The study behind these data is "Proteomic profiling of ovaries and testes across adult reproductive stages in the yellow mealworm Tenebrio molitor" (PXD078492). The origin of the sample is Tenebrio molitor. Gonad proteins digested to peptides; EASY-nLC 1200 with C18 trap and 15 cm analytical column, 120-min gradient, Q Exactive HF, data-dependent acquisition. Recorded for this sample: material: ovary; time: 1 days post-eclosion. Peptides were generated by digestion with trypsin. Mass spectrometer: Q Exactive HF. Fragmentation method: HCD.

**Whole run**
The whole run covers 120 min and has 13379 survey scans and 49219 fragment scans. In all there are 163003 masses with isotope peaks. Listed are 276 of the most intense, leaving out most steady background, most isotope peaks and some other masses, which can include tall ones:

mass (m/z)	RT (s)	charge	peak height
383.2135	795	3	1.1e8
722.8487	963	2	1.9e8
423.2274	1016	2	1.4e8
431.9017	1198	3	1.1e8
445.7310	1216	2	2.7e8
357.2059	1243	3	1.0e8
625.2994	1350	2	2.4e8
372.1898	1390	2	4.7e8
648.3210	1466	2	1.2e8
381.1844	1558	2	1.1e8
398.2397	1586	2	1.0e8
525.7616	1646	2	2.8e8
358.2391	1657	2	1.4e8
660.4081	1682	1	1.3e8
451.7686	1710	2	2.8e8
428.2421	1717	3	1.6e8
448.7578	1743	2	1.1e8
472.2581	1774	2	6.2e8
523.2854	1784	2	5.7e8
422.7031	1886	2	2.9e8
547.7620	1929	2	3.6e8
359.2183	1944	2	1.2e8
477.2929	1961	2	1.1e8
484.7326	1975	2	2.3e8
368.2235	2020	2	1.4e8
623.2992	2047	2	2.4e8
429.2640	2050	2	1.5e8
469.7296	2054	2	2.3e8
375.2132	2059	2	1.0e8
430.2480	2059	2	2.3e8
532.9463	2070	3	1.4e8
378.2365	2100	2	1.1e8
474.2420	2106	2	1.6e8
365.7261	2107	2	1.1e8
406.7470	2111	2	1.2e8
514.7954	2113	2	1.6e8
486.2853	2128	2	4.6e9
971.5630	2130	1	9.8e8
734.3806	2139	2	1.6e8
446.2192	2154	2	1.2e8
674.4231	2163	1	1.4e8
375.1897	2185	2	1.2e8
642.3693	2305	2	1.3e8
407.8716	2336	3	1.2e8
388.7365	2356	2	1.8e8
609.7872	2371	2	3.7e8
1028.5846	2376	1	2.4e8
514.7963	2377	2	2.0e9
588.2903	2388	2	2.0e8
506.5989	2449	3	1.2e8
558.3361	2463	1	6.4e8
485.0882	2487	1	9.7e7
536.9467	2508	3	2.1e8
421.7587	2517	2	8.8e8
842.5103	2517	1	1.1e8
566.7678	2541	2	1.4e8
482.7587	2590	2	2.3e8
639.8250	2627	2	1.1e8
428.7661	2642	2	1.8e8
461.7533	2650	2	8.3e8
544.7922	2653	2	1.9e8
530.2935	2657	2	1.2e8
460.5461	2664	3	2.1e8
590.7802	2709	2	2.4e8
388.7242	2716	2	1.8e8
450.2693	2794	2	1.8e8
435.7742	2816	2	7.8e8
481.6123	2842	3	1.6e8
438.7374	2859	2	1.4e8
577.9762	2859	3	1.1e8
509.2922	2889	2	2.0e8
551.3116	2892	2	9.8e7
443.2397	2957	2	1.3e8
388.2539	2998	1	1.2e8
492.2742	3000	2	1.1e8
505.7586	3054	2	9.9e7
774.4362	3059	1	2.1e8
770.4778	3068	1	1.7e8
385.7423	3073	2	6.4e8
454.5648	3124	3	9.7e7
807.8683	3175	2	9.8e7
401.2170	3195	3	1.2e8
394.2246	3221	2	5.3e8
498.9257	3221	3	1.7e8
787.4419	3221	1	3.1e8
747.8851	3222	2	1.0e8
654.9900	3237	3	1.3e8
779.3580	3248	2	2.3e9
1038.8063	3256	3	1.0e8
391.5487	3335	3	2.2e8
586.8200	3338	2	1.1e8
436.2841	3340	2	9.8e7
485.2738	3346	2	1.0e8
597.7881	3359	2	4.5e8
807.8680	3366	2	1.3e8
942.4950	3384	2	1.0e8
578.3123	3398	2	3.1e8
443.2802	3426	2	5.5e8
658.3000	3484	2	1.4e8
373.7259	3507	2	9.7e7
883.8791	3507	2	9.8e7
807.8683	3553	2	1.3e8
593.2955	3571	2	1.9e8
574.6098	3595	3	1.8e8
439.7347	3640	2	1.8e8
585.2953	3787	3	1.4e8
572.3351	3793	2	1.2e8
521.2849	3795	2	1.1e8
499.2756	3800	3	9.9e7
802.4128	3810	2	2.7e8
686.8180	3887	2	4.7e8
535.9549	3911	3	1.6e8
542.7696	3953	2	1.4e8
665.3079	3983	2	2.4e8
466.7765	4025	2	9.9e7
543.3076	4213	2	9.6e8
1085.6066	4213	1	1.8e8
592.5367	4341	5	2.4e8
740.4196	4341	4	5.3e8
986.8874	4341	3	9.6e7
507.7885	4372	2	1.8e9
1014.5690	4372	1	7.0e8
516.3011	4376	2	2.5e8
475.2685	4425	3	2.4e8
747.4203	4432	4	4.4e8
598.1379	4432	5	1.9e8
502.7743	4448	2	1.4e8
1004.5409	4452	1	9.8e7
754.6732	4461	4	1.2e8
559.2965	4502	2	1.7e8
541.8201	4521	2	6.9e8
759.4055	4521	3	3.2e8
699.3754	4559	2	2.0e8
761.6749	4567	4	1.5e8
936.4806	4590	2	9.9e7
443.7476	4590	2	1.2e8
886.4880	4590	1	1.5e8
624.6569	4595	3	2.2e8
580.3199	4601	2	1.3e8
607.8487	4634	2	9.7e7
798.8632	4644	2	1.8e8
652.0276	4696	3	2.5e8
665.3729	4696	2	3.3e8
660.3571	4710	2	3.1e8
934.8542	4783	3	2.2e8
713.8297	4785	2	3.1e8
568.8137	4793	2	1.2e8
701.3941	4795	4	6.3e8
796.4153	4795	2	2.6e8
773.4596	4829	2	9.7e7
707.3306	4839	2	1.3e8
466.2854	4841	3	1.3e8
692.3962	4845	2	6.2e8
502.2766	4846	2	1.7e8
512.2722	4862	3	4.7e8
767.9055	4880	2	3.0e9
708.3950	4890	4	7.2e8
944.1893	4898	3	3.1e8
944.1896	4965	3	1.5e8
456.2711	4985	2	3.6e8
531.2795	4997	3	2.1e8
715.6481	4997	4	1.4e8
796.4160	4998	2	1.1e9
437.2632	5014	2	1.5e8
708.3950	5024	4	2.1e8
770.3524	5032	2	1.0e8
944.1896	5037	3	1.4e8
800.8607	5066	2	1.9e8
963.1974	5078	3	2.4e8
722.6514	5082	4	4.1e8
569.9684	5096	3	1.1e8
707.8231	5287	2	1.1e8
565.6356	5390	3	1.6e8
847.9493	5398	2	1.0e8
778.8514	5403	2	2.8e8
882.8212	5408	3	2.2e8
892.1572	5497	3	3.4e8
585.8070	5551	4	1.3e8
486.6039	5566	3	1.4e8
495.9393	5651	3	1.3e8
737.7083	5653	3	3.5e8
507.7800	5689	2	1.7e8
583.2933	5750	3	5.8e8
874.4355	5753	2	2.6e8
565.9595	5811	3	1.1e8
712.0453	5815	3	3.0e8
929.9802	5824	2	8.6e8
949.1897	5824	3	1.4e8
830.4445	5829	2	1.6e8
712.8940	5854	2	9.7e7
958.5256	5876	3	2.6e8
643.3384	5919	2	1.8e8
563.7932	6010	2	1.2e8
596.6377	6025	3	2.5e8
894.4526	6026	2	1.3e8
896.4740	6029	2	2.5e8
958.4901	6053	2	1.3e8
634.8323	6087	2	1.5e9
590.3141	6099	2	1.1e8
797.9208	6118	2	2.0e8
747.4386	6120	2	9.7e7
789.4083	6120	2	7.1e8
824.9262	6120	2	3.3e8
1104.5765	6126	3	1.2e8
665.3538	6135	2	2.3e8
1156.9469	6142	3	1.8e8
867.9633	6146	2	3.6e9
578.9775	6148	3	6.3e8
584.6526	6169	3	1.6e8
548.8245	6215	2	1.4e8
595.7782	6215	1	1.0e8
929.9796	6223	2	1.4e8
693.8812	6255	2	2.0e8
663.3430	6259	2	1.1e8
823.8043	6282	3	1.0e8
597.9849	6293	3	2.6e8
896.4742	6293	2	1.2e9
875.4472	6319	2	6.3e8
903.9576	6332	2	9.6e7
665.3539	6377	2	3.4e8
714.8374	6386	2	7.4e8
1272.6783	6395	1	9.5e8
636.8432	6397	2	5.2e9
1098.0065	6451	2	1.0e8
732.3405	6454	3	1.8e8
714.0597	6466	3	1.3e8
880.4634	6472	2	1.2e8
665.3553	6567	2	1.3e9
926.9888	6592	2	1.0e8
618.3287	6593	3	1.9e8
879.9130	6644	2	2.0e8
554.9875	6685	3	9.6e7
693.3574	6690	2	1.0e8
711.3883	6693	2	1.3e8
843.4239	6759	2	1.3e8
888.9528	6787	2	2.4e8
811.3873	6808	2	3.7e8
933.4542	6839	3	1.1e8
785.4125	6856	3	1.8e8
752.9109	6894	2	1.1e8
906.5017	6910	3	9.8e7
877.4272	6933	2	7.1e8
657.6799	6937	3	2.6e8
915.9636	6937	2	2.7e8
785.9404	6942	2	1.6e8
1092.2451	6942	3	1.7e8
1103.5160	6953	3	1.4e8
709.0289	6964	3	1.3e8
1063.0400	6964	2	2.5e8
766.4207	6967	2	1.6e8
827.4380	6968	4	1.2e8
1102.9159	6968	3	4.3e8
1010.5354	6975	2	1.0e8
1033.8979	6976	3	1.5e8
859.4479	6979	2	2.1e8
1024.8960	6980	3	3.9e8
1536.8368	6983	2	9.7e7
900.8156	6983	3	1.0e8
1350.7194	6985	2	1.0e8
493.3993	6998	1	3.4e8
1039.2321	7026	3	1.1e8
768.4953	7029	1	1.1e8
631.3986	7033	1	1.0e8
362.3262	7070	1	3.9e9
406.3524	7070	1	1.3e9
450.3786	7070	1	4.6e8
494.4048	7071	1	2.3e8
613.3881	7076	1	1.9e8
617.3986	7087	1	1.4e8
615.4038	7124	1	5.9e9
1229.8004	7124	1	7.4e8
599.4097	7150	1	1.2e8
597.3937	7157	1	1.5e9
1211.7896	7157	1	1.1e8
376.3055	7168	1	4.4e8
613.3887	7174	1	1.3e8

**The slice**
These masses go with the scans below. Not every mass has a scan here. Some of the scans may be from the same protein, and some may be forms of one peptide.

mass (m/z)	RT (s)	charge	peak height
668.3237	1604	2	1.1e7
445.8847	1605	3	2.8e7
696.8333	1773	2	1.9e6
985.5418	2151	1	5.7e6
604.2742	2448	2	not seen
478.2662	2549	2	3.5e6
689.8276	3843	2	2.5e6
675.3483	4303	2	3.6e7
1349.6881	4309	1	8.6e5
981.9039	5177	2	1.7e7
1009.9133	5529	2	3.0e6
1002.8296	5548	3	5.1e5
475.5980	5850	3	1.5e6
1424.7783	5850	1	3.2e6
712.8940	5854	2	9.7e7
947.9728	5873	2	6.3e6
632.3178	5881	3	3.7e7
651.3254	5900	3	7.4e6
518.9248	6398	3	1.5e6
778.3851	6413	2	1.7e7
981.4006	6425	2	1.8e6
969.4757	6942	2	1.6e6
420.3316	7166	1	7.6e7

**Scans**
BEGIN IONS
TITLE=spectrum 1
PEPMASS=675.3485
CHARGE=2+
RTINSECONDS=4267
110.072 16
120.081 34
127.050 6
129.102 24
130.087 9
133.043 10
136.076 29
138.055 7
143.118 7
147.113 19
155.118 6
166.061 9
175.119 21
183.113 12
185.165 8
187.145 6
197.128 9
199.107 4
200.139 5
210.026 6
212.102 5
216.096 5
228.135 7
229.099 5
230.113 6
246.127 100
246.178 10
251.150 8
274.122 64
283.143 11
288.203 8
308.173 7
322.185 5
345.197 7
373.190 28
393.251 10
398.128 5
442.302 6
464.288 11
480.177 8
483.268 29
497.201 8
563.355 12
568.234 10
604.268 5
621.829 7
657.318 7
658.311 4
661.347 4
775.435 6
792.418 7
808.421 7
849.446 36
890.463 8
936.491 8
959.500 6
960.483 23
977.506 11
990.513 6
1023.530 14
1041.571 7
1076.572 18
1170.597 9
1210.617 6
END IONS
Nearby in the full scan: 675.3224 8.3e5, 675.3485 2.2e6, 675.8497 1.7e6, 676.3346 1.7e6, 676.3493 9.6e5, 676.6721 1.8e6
Fragment matches:
* 147.113 = y(1) +K
* 246.178 = y(2) +V
* 393.251 = y(3) +F
* 464.288 = y(4) +A
* 563.355 = y(5) +V
* 792.418 = y(8) +GGD
* 849.446 = y(9) +G
* 977.506 = y(10) +Q
* 1076.572 = y(11) +V
* 274.122 = b(2) +C(cam)L
* 373.190 = b(3) +V
* 129.102 = y(1)-H2O
* 130.087 = y(1)-NH3
* 959.500 = y(10)-H2O
* 960.483 = y(10)-NH3
* 133.043 = a(1)
* 246.127 = a(2)
* 345.197 = a(3)
* 200.139 = int(VQ-CO)
* 228.135 = int(VQ)
* 120.081 = imm F
Ranking:
1) C(cam)LVQGGGDVAFVK (very strong)
From: Transferrin-like domain-containing protein (GEV33_008718, A0A8J6LC27)

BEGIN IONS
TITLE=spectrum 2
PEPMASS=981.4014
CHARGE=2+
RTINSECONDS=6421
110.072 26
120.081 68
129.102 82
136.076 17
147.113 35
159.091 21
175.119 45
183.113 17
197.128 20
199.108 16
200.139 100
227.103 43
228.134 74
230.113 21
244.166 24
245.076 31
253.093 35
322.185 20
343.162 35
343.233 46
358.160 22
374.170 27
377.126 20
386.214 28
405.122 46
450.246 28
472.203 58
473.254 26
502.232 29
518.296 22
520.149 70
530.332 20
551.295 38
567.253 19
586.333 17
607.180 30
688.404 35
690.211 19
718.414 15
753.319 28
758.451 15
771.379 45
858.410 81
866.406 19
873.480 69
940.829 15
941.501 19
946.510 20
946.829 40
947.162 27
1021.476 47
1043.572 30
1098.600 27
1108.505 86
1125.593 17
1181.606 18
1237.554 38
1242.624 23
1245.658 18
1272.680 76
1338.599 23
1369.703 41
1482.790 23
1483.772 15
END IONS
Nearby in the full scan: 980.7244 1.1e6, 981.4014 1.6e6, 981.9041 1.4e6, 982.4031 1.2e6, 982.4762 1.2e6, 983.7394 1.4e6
Fragment matches:
* 175.119 = y(1) +R
* 322.185 = y(2) +F
* 450.246 = y(4) +GA
* 551.295 = y(5) +T
* 771.379 = y(7) +GY
* 858.410 = y(8) +S
* 1021.476 = y(9) +Y
* 1108.505 = y(10) +S
* 1237.554 = y(11) +E
* 1338.599 = y(12) +T
* 502.232 = y(9)-H2O^2+
* 405.122 = b(3)-NH3
* 520.149 = b(4)-NH3
* 607.180 = b(5)-NH3
* 230.113 = int(TGA)
* 120.081 = imm F
* 136.076 = imm Y
Ranking:
1) C(cam)NFDSTESYSGYTGAFR (very strong)
From: Transferrin-like domain-containing protein (GEV33_008718, A0A8J6LC27)

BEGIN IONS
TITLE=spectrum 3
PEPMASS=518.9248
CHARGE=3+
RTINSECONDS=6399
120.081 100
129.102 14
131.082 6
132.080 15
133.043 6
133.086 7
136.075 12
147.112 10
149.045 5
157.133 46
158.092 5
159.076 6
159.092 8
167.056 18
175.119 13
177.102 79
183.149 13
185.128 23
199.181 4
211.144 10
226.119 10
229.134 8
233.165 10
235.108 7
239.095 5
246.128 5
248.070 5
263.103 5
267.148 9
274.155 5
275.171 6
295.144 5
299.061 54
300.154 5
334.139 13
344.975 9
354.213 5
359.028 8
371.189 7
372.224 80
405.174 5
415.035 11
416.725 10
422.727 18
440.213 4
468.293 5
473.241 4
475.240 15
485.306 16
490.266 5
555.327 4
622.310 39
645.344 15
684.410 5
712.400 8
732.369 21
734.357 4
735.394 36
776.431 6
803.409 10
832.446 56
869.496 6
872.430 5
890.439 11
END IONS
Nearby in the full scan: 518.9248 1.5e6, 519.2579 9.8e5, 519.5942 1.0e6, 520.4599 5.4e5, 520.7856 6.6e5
Fragment matches:
* 147.112 = y(1) +K
* 275.171 = y(3) +GA
* 372.224 = y(4) +P
* 485.306 = y(5) +L
* 645.344 = y(6) +C(cam)
* 732.369 = y(7) +S
* 803.409 = y(8) +A
* 890.439 = y(9) +S
* 185.128 = b(2) +AL
* 371.189 = b(4) +AD
* 129.102 = y(1)-H2O
* 354.213 = y(4)-H2O
* 872.430 = y(9)-H2O
* 157.133 = a(2)
* 226.119 = int(PGA)
* 300.154 = int(LAD)
* 334.139 = int(ADF)
* 120.081 = imm F
* 133.043 = imm C(cam)
Ranking:
1) ALADFFSASC(cam)LPGAK (very strong)
From: Transferrin-like domain-containing protein (GEV33_008718, A0A8J6LC27)

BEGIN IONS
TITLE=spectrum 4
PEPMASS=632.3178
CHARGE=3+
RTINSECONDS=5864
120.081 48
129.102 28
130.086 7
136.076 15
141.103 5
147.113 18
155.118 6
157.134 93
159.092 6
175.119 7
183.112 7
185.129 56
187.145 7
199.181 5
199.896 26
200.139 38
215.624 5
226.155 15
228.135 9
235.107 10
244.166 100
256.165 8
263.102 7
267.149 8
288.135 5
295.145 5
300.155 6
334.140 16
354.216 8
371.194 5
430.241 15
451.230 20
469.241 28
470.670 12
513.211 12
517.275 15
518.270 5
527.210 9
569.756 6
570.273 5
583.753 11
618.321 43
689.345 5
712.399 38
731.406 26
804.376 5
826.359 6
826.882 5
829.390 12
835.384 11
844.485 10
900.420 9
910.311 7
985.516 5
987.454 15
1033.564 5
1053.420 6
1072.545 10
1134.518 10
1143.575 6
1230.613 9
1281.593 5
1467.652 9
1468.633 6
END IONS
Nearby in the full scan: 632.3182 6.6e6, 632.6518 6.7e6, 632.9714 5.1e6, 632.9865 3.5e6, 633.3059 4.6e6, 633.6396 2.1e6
Against scan 3, the neutral mass is about 340.18 Da heavier. Shared peaks include scan 3's b(2), b(4) and y(1). Moved by the same mass: scan 3's y(4) to 712.399 (y(7) here), y(6) to 985.516 (y(9) here), y(7) to 1072.545 (y(10) here), y(8) to 1143.575 (y(11) here), y(9) to 1230.613 (y(12) here).
Fragment matches:
* 147.113 = y(1) +K
* 244.166 = y(2) +P
* 712.399 = y(7)
* 985.516 = y(9) +C(cam)L
* 1072.545 = y(10) +S
* 1143.575 = y(11) +A
* 1230.613 = y(12) +S
* 689.345 = y(13)^2+ +F
* 185.129 = b(2) +AL
* 256.165 = b(3) +A
* 371.194 = b(4) +D
* 129.102 = y(1)-H2O
* 130.086 = y(1)-NH3
* 226.155 = y(2)-H2O
* 157.134 = a(2)
* 200.139 = int(AK)
* 235.107 = int(FS)
* 263.102 = int(DF)
* 267.149 = int(FF-CO)
* 295.145 = int(FF)
* 300.155 = int(LAD)
* 334.140 = int(ADF)
* 354.216 = int(PGAK)
* 469.241 = int(PGAKD)
* 120.081 = imm F
Ranking:
1) ALADFFSASC(cam)LPGAKDPK (very strong)
From: Transferrin-like domain-containing protein (GEV33_008718, A0A8J6LC27)

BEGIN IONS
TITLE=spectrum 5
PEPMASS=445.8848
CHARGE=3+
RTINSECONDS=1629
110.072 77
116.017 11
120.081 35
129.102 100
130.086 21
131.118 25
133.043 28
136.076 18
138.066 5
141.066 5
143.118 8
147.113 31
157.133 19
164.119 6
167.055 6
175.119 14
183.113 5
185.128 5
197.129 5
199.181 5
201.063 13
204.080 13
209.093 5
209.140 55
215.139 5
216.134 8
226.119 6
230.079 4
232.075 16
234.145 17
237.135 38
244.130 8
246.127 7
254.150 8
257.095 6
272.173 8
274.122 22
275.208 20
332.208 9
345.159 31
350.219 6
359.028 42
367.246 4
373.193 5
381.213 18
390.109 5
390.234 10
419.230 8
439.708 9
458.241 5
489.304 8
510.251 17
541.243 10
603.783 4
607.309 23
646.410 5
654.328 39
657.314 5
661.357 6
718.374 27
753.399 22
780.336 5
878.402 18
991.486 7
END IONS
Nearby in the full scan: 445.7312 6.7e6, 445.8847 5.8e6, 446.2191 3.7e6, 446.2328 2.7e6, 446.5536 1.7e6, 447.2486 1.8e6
Fragment matches:
* 147.113 = y(1) +K
* 275.208 = y(2) +K
* 390.234 = y(3) +D
* 489.304 = y(4) +V
* 661.357 = y(6) +GD
* 718.374 = y(7) +G
* 878.402 = y(8) +C(cam)
* 439.708 = y(8)^2+
* 991.486 = y(9) +L
* 274.122 = b(2) +LC(cam)
* 345.159 = b(3) +A
* 458.241 = b(4) +L
* 129.102 = y(1)-H2O
* 130.086 = y(1)-NH3
* 246.127 = a(2)
* 230.079 = int(GGD)
* 390.109 = int(C(cam)GGD)
* 133.043 = imm C(cam)
Ranking:
1) LC(cam)ALC(cam)GGDVDKK (very strong)
From: Transferrin-like domain-containing protein (GEV33_008718, A0A8J6LC27)

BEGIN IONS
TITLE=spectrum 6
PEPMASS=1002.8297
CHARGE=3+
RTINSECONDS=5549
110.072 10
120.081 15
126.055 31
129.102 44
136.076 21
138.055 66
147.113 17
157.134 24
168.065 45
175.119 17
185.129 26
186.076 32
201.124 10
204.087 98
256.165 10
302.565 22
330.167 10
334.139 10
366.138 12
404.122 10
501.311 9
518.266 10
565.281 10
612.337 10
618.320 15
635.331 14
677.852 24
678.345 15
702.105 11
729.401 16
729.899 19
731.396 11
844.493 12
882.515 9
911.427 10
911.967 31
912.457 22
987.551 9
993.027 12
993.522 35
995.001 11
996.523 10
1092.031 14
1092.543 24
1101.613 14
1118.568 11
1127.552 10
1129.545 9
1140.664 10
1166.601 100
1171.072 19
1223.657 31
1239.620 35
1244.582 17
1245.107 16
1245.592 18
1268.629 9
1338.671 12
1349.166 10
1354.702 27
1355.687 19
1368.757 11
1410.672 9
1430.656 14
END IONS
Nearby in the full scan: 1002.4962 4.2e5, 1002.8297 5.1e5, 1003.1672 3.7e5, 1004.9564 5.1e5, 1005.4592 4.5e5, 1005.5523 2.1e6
Fragment matches:
* 147.113 = y(1) +K
* 635.331 = y(6)
* 1129.545 = y(10)
* 565.281 = y(10)^2+
* 1354.702 = y(12) +PK
* 677.852 = y(12)^2+
* 911.967 = y(17)^2+
* 1092.031 = y(20)^2+ +SC(cam)L
* 1127.552 = y(21)^2+ +A
* 1171.072 = y(22)^2+ +S
* 185.129 = b(2) +AL
* 256.165 = b(3) +A
* 518.266 = b(5) +DF
* 129.102 = y(1)-H2O
* 618.320 = y(6)-NH3
* 1239.620 = y(11)-H2O
* 1118.568 = y(21)-H2O^2+
* 157.134 = a(2)
* 334.139 = int(ADF)
* 110.072 = imm H
* 120.081 = imm F
Ranking:
1) ALADFFSASC(cam)LPGAKDPKHEIDATQSTK picked at isotope +1 (strong)
From: Transferrin-like domain-containing protein (GEV33_008718, A0A8J6LC27)

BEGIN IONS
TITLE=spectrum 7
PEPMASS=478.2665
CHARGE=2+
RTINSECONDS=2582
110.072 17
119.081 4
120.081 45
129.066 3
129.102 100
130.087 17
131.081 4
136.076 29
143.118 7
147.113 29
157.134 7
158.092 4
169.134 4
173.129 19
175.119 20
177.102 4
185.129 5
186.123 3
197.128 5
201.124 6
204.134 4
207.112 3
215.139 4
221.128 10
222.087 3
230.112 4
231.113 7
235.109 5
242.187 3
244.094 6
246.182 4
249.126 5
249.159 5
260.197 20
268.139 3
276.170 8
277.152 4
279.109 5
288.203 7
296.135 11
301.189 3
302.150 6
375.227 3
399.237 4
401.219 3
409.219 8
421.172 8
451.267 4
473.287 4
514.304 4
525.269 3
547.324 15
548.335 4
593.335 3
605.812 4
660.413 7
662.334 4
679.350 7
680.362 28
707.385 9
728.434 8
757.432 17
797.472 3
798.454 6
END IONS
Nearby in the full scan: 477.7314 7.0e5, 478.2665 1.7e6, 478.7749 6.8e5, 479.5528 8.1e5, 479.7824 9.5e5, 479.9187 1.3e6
Fragment matches:
* 147.113 = y(1) +K
* 260.197 = y(2) +L
* 375.227 = y(3) +D
* 593.335 = y(5) +FA
* 680.362 = y(6) +S
* 276.170 = b(2) +FK
* 129.102 = y(1)-H2O
* 130.087 = y(1)-NH3
* 242.187 = y(2)-H2O
* 421.172 = int(SFAD)
* 120.081 = imm F
Ranking:
1) FKSFADLK (very strong)
From: Transferrin-like domain-containing protein (GEV33_008718, A0A8J6LC27)

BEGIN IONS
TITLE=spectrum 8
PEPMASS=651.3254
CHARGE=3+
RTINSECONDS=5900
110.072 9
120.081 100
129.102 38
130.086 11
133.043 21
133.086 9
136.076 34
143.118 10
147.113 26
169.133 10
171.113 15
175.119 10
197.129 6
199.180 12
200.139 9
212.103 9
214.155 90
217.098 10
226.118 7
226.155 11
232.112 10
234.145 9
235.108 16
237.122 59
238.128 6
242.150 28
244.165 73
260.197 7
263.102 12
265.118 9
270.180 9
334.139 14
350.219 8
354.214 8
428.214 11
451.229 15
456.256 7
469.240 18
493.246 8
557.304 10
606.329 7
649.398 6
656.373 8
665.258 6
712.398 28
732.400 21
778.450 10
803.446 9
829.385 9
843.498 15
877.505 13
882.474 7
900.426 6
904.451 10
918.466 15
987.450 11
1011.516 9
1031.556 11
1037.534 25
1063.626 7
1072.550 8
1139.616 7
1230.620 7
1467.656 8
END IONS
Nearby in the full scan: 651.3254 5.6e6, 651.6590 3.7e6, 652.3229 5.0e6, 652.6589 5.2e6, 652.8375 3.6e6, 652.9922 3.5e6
Fragment matches:
* 147.113 = y(1) +K
* 244.165 = y(2) +P
* 712.398 = y(7)
* 1072.550 = y(10) +SC(cam)L
* 1230.620 = y(12) +SA
* 242.150 = b(2) +(cam)-AL
* 428.214 = b(4) +AD
* 129.102 = y(1)-H2O
* 130.086 = y(1)-NH3
* 226.155 = y(2)-H2O
* 214.155 = a(2)
* 226.118 = int(PGA)
* 334.139 = int(ADF)
* 354.214 = int(PGAK)
* 469.240 = int(PGAKD)
* 120.081 = imm F
* 133.043 = imm C(cam)
Ranking:
1) (cam)-ALADFFSASC(cam)LPGAKDPK (weak)
From: Transferrin-like domain-containing protein (GEV33_008718, A0A8J6LC27), if the peptide is right

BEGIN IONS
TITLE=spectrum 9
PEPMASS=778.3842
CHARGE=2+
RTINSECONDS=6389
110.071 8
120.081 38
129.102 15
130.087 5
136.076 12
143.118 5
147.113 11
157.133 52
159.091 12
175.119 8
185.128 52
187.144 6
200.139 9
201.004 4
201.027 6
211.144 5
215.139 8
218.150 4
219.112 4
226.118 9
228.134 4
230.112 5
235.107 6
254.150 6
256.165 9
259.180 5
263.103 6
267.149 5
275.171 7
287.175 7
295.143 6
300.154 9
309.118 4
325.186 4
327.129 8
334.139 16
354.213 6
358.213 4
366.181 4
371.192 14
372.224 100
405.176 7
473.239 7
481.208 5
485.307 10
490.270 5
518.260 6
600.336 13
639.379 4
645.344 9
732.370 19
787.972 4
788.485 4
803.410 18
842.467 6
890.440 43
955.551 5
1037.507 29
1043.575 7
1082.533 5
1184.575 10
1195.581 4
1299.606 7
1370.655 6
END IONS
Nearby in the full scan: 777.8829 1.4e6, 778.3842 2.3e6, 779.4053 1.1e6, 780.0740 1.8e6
Fragment matches:
* 147.113 = y(1) +K
* 218.150 = y(2) +A
* 275.171 = y(3) +G
* 372.224 = y(4) +P
* 485.307 = y(5) +L
* 645.344 = y(6) +C(cam)
* 732.370 = y(7) +S
* 803.410 = y(8) +A
* 890.440 = y(9) +S
* 1037.507 = y(10) +F
* 1184.575 = y(11) +F
* 1299.606 = y(12) +D
* 185.128 = b(2) +AL
* 256.165 = b(3) +A
* 371.192 = b(4) +D
* 518.260 = b(5) +F
* 129.102 = y(1)-H2O
* 130.087 = y(1)-NH3
* 200.139 = y(2)-H2O
* 354.213 = y(4)-H2O
* 157.133 = a(2)
* 211.144 = int(LP)
* 226.118 = int(PGA)
* 235.107 = int(FS)
* 263.103 = int(DF)
* 267.149 = int(FF-CO)
* 295.143 = int(FF)
* 300.154 = int(LAD)
* 334.139 = int(ADF)
* 481.208 = int(ADFF)
* 120.081 = imm F
Ranking:
1) ALADFFSASC(cam)LPGAK picked at isotope +1 (very strong)
From: Transferrin-like domain-containing protein (GEV33_008718, A0A8J6LC27)

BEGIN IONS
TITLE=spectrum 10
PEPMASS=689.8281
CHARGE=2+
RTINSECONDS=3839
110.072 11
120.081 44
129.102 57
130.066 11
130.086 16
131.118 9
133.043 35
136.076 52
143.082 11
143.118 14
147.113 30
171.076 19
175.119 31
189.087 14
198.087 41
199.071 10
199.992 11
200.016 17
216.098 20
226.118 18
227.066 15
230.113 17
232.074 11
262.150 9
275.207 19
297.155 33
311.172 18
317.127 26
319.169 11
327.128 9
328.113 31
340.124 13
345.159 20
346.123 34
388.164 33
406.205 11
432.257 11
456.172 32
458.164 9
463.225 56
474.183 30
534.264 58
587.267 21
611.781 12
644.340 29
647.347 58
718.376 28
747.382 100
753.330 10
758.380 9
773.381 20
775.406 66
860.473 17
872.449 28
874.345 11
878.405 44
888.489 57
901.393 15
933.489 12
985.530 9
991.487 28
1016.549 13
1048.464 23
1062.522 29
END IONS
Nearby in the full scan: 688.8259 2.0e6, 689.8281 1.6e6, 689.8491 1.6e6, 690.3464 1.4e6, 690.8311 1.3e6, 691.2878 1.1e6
Relative to scan 5, this peptide measures about 43.01 Da heavier. Recurring here: scan 5's y(1), y(2), y(7), y(8) and y(9). Shifted by that mass: that scan's b(2) to 317.127, b(3) to 388.164.
Fragment matches:
* 147.113 = y(1) +K
* 275.207 = y(2) +K
* 718.376 = y(7)
* 878.405 = y(8) +C(cam)
* 991.487 = y(9) +L
* 1062.522 = y(10) +A
* 611.781 = y(11)^2+ +C(cam)
* 317.127 = b(2) +(carb)-LC(cam)
* 388.164 = b(3) +A
* 130.086 = y(1)-NH3
* 129.102 = a(1)
* 133.043 = imm C(cam)
Ranking:
1) (carb)-LC(cam)ALC(cam)GGDVDKK (strong)
From: Transferrin-like domain-containing protein (GEV33_008718, A0A8J6LC27)

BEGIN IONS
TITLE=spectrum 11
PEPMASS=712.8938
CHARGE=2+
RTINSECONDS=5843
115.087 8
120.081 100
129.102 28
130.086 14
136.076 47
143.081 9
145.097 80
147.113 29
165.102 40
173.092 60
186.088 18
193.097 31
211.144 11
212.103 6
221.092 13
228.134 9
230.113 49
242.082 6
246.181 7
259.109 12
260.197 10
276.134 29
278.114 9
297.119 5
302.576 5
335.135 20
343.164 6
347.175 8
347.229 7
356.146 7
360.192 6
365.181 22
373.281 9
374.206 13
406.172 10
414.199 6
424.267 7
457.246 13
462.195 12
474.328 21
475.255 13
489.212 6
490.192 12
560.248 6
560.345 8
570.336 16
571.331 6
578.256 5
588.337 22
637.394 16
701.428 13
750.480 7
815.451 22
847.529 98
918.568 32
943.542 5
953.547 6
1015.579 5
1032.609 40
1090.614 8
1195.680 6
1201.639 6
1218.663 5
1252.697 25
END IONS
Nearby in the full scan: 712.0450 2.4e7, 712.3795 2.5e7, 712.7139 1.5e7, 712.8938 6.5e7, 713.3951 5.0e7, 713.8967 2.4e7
Fragment matches:
* 147.113 = y(1) +K
* 260.197 = y(2) +I
* 373.281 = y(3) +L
* 474.328 = y(4) +T
* 637.394 = y(5) +Y
* 750.480 = y(6) +L
* 847.529 = y(7) +P
* 424.267 = y(7)^2+
* 918.568 = y(8) +A
* 1032.609 = y(9) +N
* 1195.680 = y(10) +Y
* 1252.697 = y(11) +G
* 173.092 = b(2) +TA
* 230.113 = b(3) +G
* 578.256 = b(6) +YNA
* 129.102 = y(1)-H2O
* 130.086 = y(1)-NH3
* 1015.579 = y(9)-NH3
* 212.103 = b(3)-H2O
* 489.212 = b(5)-H2O
* 490.192 = b(5)-NH3
* 560.248 = b(6)-H2O
* 145.097 = a(2)
* 186.088 = int(NA)
* 193.097 = int(GY-CO)
* 211.144 = int(PL)
* 221.092 = int(GY)
* 278.114 = int(YN)
* 335.135 = int(GYN)
* 374.206 = int(PLY)
* 406.172 = int(AGYN)
* 475.255 = int(PLYT)
* 588.337 = int(PLYTL)
* 701.428 = int(PLYTLI)
* 136.076 = imm Y
Ranking:
1) TAGYNAPLYTLIK (very strong)
From: Transferrin-like domain-containing protein (GEV33_008718, A0A8J6LC27)
Likely co-fragmented peptide: FQANLDVQQFKPEEITVK, charge 3, m/z 712.05; its peaks: y(2) 246.181, b(2) 276.134, y(3) 347.229, y(7) 815.451, y(8) 943.542, y(9) 1090.614

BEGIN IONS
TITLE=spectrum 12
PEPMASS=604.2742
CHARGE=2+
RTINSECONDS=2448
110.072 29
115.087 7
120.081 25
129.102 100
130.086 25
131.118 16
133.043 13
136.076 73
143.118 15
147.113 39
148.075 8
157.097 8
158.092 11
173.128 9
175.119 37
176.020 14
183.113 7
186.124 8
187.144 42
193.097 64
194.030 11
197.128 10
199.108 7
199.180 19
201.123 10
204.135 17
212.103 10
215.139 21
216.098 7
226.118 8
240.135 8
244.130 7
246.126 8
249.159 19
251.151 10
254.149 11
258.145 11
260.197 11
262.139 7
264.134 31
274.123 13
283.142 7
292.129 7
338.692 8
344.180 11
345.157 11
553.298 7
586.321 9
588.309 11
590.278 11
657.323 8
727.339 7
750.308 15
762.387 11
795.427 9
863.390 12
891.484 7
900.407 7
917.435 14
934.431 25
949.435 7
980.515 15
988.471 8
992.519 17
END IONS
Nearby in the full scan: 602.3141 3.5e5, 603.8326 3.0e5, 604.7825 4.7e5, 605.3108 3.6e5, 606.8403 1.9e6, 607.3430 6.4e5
Compared with scan 5, this peptide measures about 128.10 Da lighter. Shared peaks include scan 5's b(2), b(3) and y(1). Shifted by that mass: that scan's y(3) to 262.139 (y(2) here), y(7) to 590.278 (y(6) here), y(8) to 750.308 (y(7) here), y(9) to 863.390 (y(8) here).
Fragment matches:
* 147.113 = y(1) +K
* 262.139 = y(2) +D
* 590.278 = y(6)
* 750.308 = y(7) +C(cam)
* 863.390 = y(8) +L
* 934.431 = y(9) +A
* 274.123 = b(2) +LC(cam)
* 345.157 = b(3) +A
* 129.102 = y(1)-H2O
* 130.086 = y(1)-NH3
* 244.130 = y(2)-H2O
* 344.180 = y(3)-NH3
* 246.126 = a(2)
* 133.043 = imm C(cam)
Ranking:
1) LC(cam)ALC(cam)GGDVDK (strong)
From: Transferrin-like domain-containing protein (GEV33_008718, A0A8J6LC27)

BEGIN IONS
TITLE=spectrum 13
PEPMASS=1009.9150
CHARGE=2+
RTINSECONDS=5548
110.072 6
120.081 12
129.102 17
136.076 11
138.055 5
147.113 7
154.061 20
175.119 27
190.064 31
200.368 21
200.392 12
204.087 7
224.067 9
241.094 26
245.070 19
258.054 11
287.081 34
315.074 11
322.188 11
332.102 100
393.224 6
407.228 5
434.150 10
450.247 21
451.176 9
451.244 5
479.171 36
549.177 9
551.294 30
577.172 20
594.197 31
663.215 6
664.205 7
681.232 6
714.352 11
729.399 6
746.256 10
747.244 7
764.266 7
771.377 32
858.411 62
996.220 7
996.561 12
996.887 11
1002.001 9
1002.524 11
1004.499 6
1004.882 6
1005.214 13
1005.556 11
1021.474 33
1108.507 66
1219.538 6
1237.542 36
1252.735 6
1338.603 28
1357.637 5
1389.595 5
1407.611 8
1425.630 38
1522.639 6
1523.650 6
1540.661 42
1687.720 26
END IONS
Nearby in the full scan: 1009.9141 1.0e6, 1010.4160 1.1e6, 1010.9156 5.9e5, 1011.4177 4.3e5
Relative to scan 2, this peptide measures about 57.03 Da heavier. The peaks in common include scan 2's y(4), y(5), y(7), y(8), y(9), y(10), y(11) and y(12).
Fragment matches:
* 175.119 = y(1) +R
* 322.188 = y(2) +F
* 393.224 = y(3) +A
* 450.247 = y(4) +G
* 551.294 = y(5) +T
* 714.352 = y(6) +Y
* 771.377 = y(7) +G
* 858.411 = y(8) +S
* 1021.474 = y(9) +Y
* 1108.507 = y(10) +S
* 1237.542 = y(11) +E
* 1338.603 = y(12) +T
* 1425.630 = y(13) +S
* 1540.661 = y(14) +D
* 1687.720 = y(15) +F
* 332.102 = b(2) +(cam)-C(cam)N
* 479.171 = b(3) +F
* 594.197 = b(4) +D
* 681.232 = b(5) +S
* 1219.538 = y(11)-H2O
* 1407.611 = y(13)-H2O
* 1522.639 = y(14)-H2O
* 315.074 = b(2)-NH3
* 577.172 = b(4)-NH3
* 663.215 = b(5)-H2O
* 664.205 = b(5)-NH3
* 764.266 = b(6)-H2O
* 190.064 = a(1)
* 451.176 = a(3)
* 120.081 = imm F
* 136.076 = imm Y
* 1523.650 = y(14)-H2O 13C
Ranking:
1) (cam)-C(cam)NFDSTESYSGYTGAFR (moderate)
From: Transferrin-like domain-containing protein (GEV33_008718, A0A8J6LC27), if the peptide is right

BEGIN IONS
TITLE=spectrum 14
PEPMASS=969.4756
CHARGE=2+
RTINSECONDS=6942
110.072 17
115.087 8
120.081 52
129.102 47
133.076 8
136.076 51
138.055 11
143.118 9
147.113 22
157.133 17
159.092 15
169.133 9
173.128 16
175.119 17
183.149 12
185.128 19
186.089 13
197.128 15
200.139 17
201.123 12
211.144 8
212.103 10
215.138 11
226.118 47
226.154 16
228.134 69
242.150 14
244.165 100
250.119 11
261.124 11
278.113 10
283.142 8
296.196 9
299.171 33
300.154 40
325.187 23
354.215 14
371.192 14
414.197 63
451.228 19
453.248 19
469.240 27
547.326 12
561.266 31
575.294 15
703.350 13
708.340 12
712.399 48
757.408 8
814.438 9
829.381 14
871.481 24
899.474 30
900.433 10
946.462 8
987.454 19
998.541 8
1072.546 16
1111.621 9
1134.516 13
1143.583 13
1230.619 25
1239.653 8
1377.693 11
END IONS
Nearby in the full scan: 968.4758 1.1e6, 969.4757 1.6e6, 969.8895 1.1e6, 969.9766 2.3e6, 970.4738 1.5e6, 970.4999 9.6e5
Compared with scan 4, this peptide measures about 43.01 Da heavier. The peaks in common include scan 4's y(1), y(2), y(7), y(10), y(11) and y(12). Shifted by that mass: that scan's b(2) to 228.134, b(3) to 299.171, b(4) to 414.197.
Fragment matches:
* 147.113 = y(1) +K
* 244.165 = y(2) +P
* 712.399 = y(7)
* 1072.546 = y(10) +SC(cam)L
* 1143.583 = y(11) +A
* 1230.619 = y(12) +S
* 1377.693 = y(13) +F
* 228.134 = b(2) +(carb)-AL
* 299.171 = b(3) +A
* 414.197 = b(4) +D
* 561.266 = b(5) +F
* 708.340 = b(6) +F
* 129.102 = y(1)-H2O
* 226.154 = y(2)-H2O
* 200.139 = a(2)
* 226.118 = int(PGA)
* 300.154 = int(LAD)
* 354.215 = int(PGAK)
* 469.240 = int(PGAKD)
* 120.081 = imm F
Ranking:
1) (carb)-ALADFFSASC(cam)LPGAKDPK (strong)
From: Transferrin-like domain-containing protein (GEV33_008718, A0A8J6LC27)

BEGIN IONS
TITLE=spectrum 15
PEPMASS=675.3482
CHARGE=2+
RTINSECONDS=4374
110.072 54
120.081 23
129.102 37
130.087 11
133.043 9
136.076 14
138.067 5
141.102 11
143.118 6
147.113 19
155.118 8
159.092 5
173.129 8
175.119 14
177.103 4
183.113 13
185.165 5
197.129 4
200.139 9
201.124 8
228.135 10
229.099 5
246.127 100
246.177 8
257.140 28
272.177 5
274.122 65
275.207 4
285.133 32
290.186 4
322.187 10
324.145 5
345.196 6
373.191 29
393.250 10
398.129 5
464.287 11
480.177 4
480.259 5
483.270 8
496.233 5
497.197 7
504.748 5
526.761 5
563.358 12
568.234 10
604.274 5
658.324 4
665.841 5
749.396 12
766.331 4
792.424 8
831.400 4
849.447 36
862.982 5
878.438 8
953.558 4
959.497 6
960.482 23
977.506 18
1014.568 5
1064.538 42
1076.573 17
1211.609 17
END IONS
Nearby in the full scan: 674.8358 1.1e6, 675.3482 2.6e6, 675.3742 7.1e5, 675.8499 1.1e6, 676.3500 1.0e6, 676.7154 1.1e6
Same precursor as scan 1, but 2 min later. Recurring here: scan 1's y(1), y(3), y(4), y(5), y(8), y(9), y(10) and y(11).
Fragment matches:
* 147.113 = y(1) +K
* 393.250 = y(3) +FV
* 464.287 = y(4) +A
* 563.358 = y(5) +V
* 792.424 = y(8) +GGD
* 849.447 = y(9) +G
* 977.506 = y(10) +Q
* 1076.573 = y(11) +V
* 274.122 = b(2) +C(cam)L
* 373.191 = b(3) +V
* 129.102 = y(1)-H2O
* 130.087 = y(1)-NH3
* 959.497 = y(10)-H2O
* 960.482 = y(10)-NH3
* 133.043 = a(1)
* 246.127 = a(2)
* 345.196 = a(3)
* 200.139 = int(VQ-CO)
* 228.135 = int(VQ)
* 120.081 = imm F
Ranking:
1) C(cam)LVQGGGDVAFVK (very strong)
From: Transferrin-like domain-containing protein (GEV33_008718, A0A8J6LC27)

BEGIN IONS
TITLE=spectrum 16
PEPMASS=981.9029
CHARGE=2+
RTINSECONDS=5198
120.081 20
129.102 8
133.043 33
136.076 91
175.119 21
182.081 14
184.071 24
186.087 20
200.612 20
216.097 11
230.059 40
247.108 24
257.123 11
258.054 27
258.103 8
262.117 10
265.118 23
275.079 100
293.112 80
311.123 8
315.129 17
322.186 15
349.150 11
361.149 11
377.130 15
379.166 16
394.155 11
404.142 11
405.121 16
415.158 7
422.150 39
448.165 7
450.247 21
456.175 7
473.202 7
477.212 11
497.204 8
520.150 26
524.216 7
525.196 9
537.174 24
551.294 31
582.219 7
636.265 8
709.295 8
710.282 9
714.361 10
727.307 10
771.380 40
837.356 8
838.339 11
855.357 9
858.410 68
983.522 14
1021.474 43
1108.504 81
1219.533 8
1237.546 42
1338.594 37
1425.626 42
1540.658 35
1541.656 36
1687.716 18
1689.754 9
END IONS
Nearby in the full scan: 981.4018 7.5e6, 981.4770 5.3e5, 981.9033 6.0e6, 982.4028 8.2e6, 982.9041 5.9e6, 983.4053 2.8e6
Fragment matches:
* 175.119 = y(1) +R
* 322.186 = y(2) +F
* 450.247 = y(4) +GA
* 551.294 = y(5) +T
* 714.361 = y(6) +Y
* 771.380 = y(7) +G
* 858.410 = y(8) +S
* 1021.474 = y(9) +Y
* 1108.504 = y(10) +S
* 1237.546 = y(11) +E
* 1338.594 = y(12) +T
* 1425.626 = y(13) +S
* 1540.658 = y(14) +D
* 1687.716 = y(15) +F
* 275.079 = b(2) +C(cam)N
* 422.150 = b(3) +F
* 537.174 = b(4) +D
* 1219.533 = y(11)-H2O
* 258.054 = b(2)-NH3
* 404.142 = b(3)-H2O
* 405.121 = b(3)-NH3
* 520.150 = b(4)-NH3
* 133.043 = a(1)
* 394.155 = a(3)
* 247.108 = int(YT-H2O)
* 262.117 = int(NF)
* 265.118 = int(YT)
* 120.081 = imm F
* 136.076 = imm Y
* 1541.656 = y(14) 13C
Ranking:
1) C(cam)NFDSTESYSGYTGAFR picked at isotope +1 (very strong)
From: Transferrin-like domain-containing protein (GEV33_008718, A0A8J6LC27)

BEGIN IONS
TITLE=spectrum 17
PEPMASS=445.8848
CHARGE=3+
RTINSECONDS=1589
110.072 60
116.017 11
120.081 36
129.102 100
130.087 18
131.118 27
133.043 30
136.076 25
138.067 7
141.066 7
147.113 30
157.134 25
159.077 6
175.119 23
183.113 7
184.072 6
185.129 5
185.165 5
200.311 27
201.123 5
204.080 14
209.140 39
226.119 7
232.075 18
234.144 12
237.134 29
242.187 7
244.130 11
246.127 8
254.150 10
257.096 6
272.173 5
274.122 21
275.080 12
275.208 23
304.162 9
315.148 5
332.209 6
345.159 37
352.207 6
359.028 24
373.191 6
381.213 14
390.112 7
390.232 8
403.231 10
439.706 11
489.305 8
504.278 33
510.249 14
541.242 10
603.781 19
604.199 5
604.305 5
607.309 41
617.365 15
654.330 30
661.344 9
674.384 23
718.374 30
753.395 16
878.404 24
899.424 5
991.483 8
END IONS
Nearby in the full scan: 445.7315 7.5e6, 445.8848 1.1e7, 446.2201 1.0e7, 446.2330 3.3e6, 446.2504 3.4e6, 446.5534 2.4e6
Same precursor as scan 5. The peaks in common include scan 5's y(1), y(2), y(3), y(4), y(7), y(8), y(8)^2+ and y(9).
Fragment matches:
* 147.113 = y(1) +K
* 275.208 = y(2) +K
* 390.232 = y(3) +D
* 489.305 = y(4) +V
* 718.374 = y(7) +GGD
* 878.404 = y(8) +C(cam)
* 439.706 = y(8)^2+
* 991.483 = y(9) +L
* 274.122 = b(2) +LC(cam)
* 345.159 = b(3) +A
* 129.102 = y(1)-H2O
* 130.087 = y(1)-NH3
* 246.127 = a(2)
* 275.080 = int(C(cam)GG)
* 133.043 = imm C(cam)
Ranking:
1) LC(cam)ALC(cam)GGDVDKK (very strong)
From: Transferrin-like domain-containing protein (GEV33_008718, A0A8J6LC27)
Likely co-fragmented peptide: HVLC(cam)FSK, charge 2, m/z 445.73; its peaks: y(2) 234.144, b(2) 237.134, y(3) 381.213, b(4) 510.249, y(4) 541.242, y(5) 654.330, y(6) 753.395

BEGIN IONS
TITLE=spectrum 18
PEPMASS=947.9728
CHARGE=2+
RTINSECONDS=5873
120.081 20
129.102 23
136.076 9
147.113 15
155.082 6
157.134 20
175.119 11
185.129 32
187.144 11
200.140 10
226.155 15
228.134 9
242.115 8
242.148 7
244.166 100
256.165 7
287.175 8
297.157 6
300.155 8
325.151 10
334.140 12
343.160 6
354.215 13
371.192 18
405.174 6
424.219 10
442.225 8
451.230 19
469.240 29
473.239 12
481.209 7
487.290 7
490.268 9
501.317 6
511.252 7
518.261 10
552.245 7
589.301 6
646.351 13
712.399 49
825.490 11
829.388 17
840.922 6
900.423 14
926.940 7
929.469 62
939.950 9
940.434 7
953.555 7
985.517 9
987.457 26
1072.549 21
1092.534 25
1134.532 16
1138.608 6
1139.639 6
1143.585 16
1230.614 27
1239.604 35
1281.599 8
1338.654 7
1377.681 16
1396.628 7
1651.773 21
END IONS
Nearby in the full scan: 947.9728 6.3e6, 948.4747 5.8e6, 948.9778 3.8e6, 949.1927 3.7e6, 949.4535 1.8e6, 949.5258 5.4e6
Same neutral mass as scan 4, in a different charge state and at about the same time. The peaks in common include scan 4's b(4), y(1), y(2), y(7), y(9), y(10), y(11) and y(12).
Fragment matches:
* 147.113 = y(1) +K
* 244.166 = y(2) +P
* 487.290 = y(4) +KD
* 712.399 = y(7) +PGA
* 825.490 = y(8) +L
* 985.517 = y(9) +C(cam)
* 1072.549 = y(10) +S
* 1143.585 = y(11) +A
* 1230.614 = y(12) +S
* 1377.681 = y(13) +F
* 185.129 = b(2) +AL
* 256.165 = b(3) +A
* 371.192 = b(4) +D
* 518.261 = b(5) +F
* 1651.773 = b(16)
* 129.102 = y(1)-H2O
* 226.155 = y(2)-H2O
* 157.134 = a(2)
* 490.268 = a(5)
* 155.082 = int(PG)
* 200.140 = int(AK)
* 300.155 = int(LAD)
* 334.140 = int(ADF)
* 354.215 = int(PGAK)
* 469.240 = int(PGAKD)
* 481.209 = int(ADFF)
* 120.081 = imm F
Ranking:
1) ALADFFSASC(cam)LPGAKDPK (very strong)
From: Transferrin-like domain-containing protein (GEV33_008718, A0A8J6LC27)

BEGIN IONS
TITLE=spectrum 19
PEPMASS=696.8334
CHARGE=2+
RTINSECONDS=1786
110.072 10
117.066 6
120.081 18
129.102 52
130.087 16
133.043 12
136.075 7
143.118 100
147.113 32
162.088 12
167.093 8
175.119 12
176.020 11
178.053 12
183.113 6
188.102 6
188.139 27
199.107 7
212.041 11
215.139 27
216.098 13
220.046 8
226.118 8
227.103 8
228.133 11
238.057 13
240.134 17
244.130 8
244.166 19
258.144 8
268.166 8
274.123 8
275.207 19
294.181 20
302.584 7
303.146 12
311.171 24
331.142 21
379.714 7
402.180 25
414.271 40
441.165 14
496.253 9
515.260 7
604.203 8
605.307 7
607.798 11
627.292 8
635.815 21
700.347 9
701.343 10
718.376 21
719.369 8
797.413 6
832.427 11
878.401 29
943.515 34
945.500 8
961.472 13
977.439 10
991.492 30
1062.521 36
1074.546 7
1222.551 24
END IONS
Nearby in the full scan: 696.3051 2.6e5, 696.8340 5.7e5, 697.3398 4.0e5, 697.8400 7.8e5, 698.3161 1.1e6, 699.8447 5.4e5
Compared with scan 5, this peptide measures about 57.02 Da heavier. Recurring here: scan 5's y(1), y(2), y(7), y(8) and y(9). Moved by the same mass: scan 5's b(2) to 331.142, b(3) to 402.180, b(4) to 515.260.
Fragment matches:
* 147.113 = y(1) +K
* 275.207 = y(2) +K
* 718.376 = y(7)
* 878.401 = y(8) +C(cam)
* 991.492 = y(9) +L
* 1062.521 = y(10) +A
* 1222.551 = y(11) +C(cam)
* 331.142 = b(2) +(cam)-LC(cam)
* 402.180 = b(3) +A
* 515.260 = b(4) +L
* 129.102 = y(1)-H2O
* 130.087 = y(1)-NH3
* 701.343 = y(7)-NH3
* 143.118 = a(1)
* 303.146 = a(2)
* 133.043 = imm C(cam)
Ranking:
1) (cam)-LC(cam)ALC(cam)GGDVDKK (strong)
From: Transferrin-like domain-containing protein (GEV33_008718, A0A8J6LC27)

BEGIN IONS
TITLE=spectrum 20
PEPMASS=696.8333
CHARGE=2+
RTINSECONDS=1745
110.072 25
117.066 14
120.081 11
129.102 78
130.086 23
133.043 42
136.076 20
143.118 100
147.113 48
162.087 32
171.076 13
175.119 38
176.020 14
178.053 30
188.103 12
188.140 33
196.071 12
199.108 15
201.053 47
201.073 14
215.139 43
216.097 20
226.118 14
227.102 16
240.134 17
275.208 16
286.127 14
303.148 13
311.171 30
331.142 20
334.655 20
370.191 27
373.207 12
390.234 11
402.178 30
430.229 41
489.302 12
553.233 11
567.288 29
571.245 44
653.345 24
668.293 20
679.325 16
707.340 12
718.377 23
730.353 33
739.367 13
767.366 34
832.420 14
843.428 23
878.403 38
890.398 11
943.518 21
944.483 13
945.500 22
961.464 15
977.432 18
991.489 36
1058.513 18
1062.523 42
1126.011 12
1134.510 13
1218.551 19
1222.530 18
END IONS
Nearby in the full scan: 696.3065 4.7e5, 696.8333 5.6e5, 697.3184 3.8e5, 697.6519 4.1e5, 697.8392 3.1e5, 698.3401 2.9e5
The same precursor as scan 19. Shared peaks include scan 19's b(2), b(3), y(1), y(2), y(7), y(8), y(9) and y(10).
Fragment matches:
* 147.113 = y(1) +K
* 275.208 = y(2) +K
* 390.234 = y(3) +D
* 489.302 = y(4) +V
* 718.377 = y(7) +GGD
* 878.403 = y(8) +C(cam)
* 991.489 = y(9) +L
* 1062.523 = y(10) +A
* 331.142 = b(2) +(cam)-LC(cam)
* 402.178 = b(3) +A
* 129.102 = y(1)-H2O
* 130.086 = y(1)-NH3
* 373.207 = y(3)-NH3
* 143.118 = a(1)
* 303.148 = a(2)
* 133.043 = imm C(cam)
Ranking:
1) (cam)-LC(cam)ALC(cam)GGDVDKK (strong)
From: Transferrin-like domain-containing protein (GEV33_008718, A0A8J6LC27)

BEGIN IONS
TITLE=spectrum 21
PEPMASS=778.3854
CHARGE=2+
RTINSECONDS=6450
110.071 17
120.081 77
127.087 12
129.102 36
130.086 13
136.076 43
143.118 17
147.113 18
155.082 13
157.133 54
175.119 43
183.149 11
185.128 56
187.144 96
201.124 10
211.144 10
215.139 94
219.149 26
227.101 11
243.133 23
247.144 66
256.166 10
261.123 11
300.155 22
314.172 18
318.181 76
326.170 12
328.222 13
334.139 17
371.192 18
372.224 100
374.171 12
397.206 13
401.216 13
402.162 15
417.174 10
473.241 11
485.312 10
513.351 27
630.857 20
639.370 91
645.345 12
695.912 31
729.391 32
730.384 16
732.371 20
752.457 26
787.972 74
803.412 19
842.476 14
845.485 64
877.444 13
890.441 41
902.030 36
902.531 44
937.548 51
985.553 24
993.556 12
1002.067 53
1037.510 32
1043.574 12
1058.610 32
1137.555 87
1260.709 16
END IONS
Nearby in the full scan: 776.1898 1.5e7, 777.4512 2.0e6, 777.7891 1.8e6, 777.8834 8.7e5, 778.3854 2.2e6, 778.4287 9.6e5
Fragment matches:
* 147.113 = y(1) +K
* 372.224 = y(4) +PGA
* 485.312 = y(5) +L
* 645.345 = y(6) +C(cam)
* 732.371 = y(7) +S
* 803.412 = y(8) +A
* 890.441 = y(9) +S
* 1037.510 = y(10) +F
* 185.128 = b(2) +AL
* 256.166 = b(3) +A
* 371.192 = b(4) +D
* 129.102 = y(1)-H2O
* 130.086 = y(1)-NH3
* 201.124 = y(2)-NH3
* 157.133 = a(2)
* 300.155 = int(LAD)
* 334.139 = int(ADF)
* 120.081 = imm F
Ranking:
1) ALADFFSASC(cam)LPGAK picked at isotope +1 (very strong)
From: Transferrin-like domain-containing protein (GEV33_008718, A0A8J6LC27)

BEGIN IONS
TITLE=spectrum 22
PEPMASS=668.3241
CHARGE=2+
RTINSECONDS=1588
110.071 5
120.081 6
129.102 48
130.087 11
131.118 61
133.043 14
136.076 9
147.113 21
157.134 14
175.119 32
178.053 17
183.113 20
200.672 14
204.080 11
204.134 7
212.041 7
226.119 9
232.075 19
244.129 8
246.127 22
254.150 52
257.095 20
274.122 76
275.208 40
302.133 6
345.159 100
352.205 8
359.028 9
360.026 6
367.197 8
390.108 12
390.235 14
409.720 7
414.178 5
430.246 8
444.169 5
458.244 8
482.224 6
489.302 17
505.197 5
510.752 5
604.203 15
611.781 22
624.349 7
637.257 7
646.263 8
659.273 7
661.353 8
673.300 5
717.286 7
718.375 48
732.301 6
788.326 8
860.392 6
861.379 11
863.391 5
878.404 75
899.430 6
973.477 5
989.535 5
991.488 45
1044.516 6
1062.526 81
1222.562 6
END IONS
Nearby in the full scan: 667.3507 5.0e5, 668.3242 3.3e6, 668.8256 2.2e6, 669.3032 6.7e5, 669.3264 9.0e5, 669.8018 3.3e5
The same neutral mass as scan 5, at another charge. Shared peaks include scan 5's y(1), y(2), y(3), y(4), y(6), y(7), y(8) and y(9).
Fragment matches:
* 147.113 = y(1) +K
* 275.208 = y(2) +K
* 390.235 = y(3) +D
* 489.302 = y(4) +V
* 661.353 = y(6) +GD
* 718.375 = y(7) +G
* 878.404 = y(8) +C(cam)
* 991.488 = y(9) +L
* 1062.526 = y(10) +A
* 1222.562 = y(11) +C(cam)
* 611.781 = y(11)^2+
* 274.122 = b(2) +LC(cam)
* 345.159 = b(3) +A
* 458.244 = b(4) +L
* 129.102 = y(1)-H2O
* 130.087 = y(1)-NH3
* 860.392 = y(8)-H2O
* 861.379 = y(8)-NH3
* 973.477 = y(9)-H2O
* 1044.516 = y(10)-H2O
* 246.127 = a(2)
* 430.246 = a(4)
* 204.080 = int(C(cam)A-CO)
* 232.075 = int(C(cam)A)
* 244.129 = int(DK)
* 390.108 = int(C(cam)GGD)
* 133.043 = imm C(cam)
Ranking:
1) LC(cam)ALC(cam)GGDVDKK (very strong)
From: Transferrin-like domain-containing protein (GEV33_008718, A0A8J6LC27)

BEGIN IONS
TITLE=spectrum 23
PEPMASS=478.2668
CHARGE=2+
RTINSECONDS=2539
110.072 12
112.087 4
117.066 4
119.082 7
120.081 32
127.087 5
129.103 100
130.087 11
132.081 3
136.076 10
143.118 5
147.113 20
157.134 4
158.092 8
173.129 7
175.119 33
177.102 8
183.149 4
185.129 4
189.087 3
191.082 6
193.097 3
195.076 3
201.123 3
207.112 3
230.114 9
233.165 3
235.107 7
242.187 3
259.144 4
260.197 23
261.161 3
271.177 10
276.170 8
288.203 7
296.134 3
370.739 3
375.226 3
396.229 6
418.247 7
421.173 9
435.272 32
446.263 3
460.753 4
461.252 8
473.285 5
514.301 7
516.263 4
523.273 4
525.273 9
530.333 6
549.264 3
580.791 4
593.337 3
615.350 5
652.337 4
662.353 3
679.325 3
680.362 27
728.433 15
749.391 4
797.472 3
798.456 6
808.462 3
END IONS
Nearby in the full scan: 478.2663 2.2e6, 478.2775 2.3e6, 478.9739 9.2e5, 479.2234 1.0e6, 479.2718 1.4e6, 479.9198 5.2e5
Same precursor as scan 7. Recurring here: that scan's b(2), y(1), y(2), y(3), y(5) and y(6).
Fragment matches:
* 147.113 = y(1) +K
* 260.197 = y(2) +L
* 375.226 = y(3) +D
* 446.263 = y(4) +A
* 593.337 = y(5) +F
* 680.362 = y(6) +S
* 808.462 = y(7) +K
* 276.170 = b(2) +FK
* 129.103 = y(1)-H2O
* 130.087 = y(1)-NH3
* 242.187 = y(2)-H2O
* 662.353 = y(6)-H2O
* 259.144 = b(2)-NH3
* 421.173 = int(SFAD)
* 120.081 = imm F
Ranking:
1) FKSFADLK (very strong)
From: Transferrin-like domain-containing protein (GEV33_008718, A0A8J6LC27)

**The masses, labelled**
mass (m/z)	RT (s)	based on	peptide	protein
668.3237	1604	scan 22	LC(cam)ALC(cam)GGDVDKK	Transferrin-like domain-containing protein (A0A8J6LC27)
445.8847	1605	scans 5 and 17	LC(cam)ALC(cam)GGDVDKK	Transferrin-like domain-containing protein (A0A8J6LC27)
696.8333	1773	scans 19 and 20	(cam)-LC(cam)ALC(cam)GGDVDKK	Transferrin-like domain-containing protein (A0A8J6LC27)
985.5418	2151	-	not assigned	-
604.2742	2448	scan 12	LC(cam)ALC(cam)GGDVDK	Transferrin-like domain-containing protein (A0A8J6LC27)
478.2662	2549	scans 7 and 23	FKSFADLK	Transferrin-like domain-containing protein (A0A8J6LC27)
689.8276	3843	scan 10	(carb)-LC(cam)ALC(cam)GGDVDKK	Transferrin-like domain-containing protein (A0A8J6LC27)
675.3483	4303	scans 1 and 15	C(cam)LVQGGGDVAFVK	Transferrin-like domain-containing protein (A0A8J6LC27)
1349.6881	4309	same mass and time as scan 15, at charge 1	C(cam)LVQGGGDVAFVK	Transferrin-like domain-containing protein (A0A8J6LC27)
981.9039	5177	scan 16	C(cam)NFDSTESYSGYTGAFR picked at isotope +1	Transferrin-like domain-containing protein (A0A8J6LC27)
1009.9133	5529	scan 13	(cam)-C(cam)NFDSTESYSGYTGAFR (uncertain)	Transferrin-like domain-containing protein (A0A8J6LC27), if the peptide is right
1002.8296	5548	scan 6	ALADFFSASC(cam)LPGAKDPKHEIDATQSTK picked at isotope +1	Transferrin-like domain-containing protein (A0A8J6LC27)
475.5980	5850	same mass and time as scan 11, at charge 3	TAGYNAPLYTLIK	Transferrin-like domain-containing protein (A0A8J6LC27)
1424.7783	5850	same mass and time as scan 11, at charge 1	TAGYNAPLYTLIK	Transferrin-like domain-containing protein (A0A8J6LC27)
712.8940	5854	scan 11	TAGYNAPLYTLIK	Transferrin-like domain-containing protein (A0A8J6LC27)
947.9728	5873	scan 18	ALADFFSASC(cam)LPGAKDPK	Transferrin-like domain-containing protein (A0A8J6LC27)
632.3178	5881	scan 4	ALADFFSASC(cam)LPGAKDPK	Transferrin-like domain-containing protein (A0A8J6LC27)
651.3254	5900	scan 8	(cam)-ALADFFSASC(cam)LPGAKDPK (only a guess)	Transferrin-like domain-containing protein (A0A8J6LC27), if the peptide is right
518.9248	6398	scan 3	ALADFFSASC(cam)LPGAK	Transferrin-like domain-containing protein (A0A8J6LC27)
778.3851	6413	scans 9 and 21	ALADFFSASC(cam)LPGAK picked at isotope +1	Transferrin-like domain-containing protein (A0A8J6LC27)
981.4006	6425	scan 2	C(cam)NFDSTESYSGYTGAFR	Transferrin-like domain-containing protein (A0A8J6LC27)
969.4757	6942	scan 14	(carb)-ALADFFSASC(cam)LPGAKDPK	Transferrin-like domain-containing protein (A0A8J6LC27)
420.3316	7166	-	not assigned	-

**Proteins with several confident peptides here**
- Scans 1, 2, 3, 4, 5, 6, 7, 9, 10, 11, 12, 14, 15, 16, 17, 18, 19, 20, 21, 22 and 23: 9 peptides of Transferrin-like domain-containing protein (GEV33_008718, A0A8J6LC27). These scans cover residues 763-770, 782-794, 808-847 and 853-882 of its 1012 residues. Scans 8 and 13 may belong here too.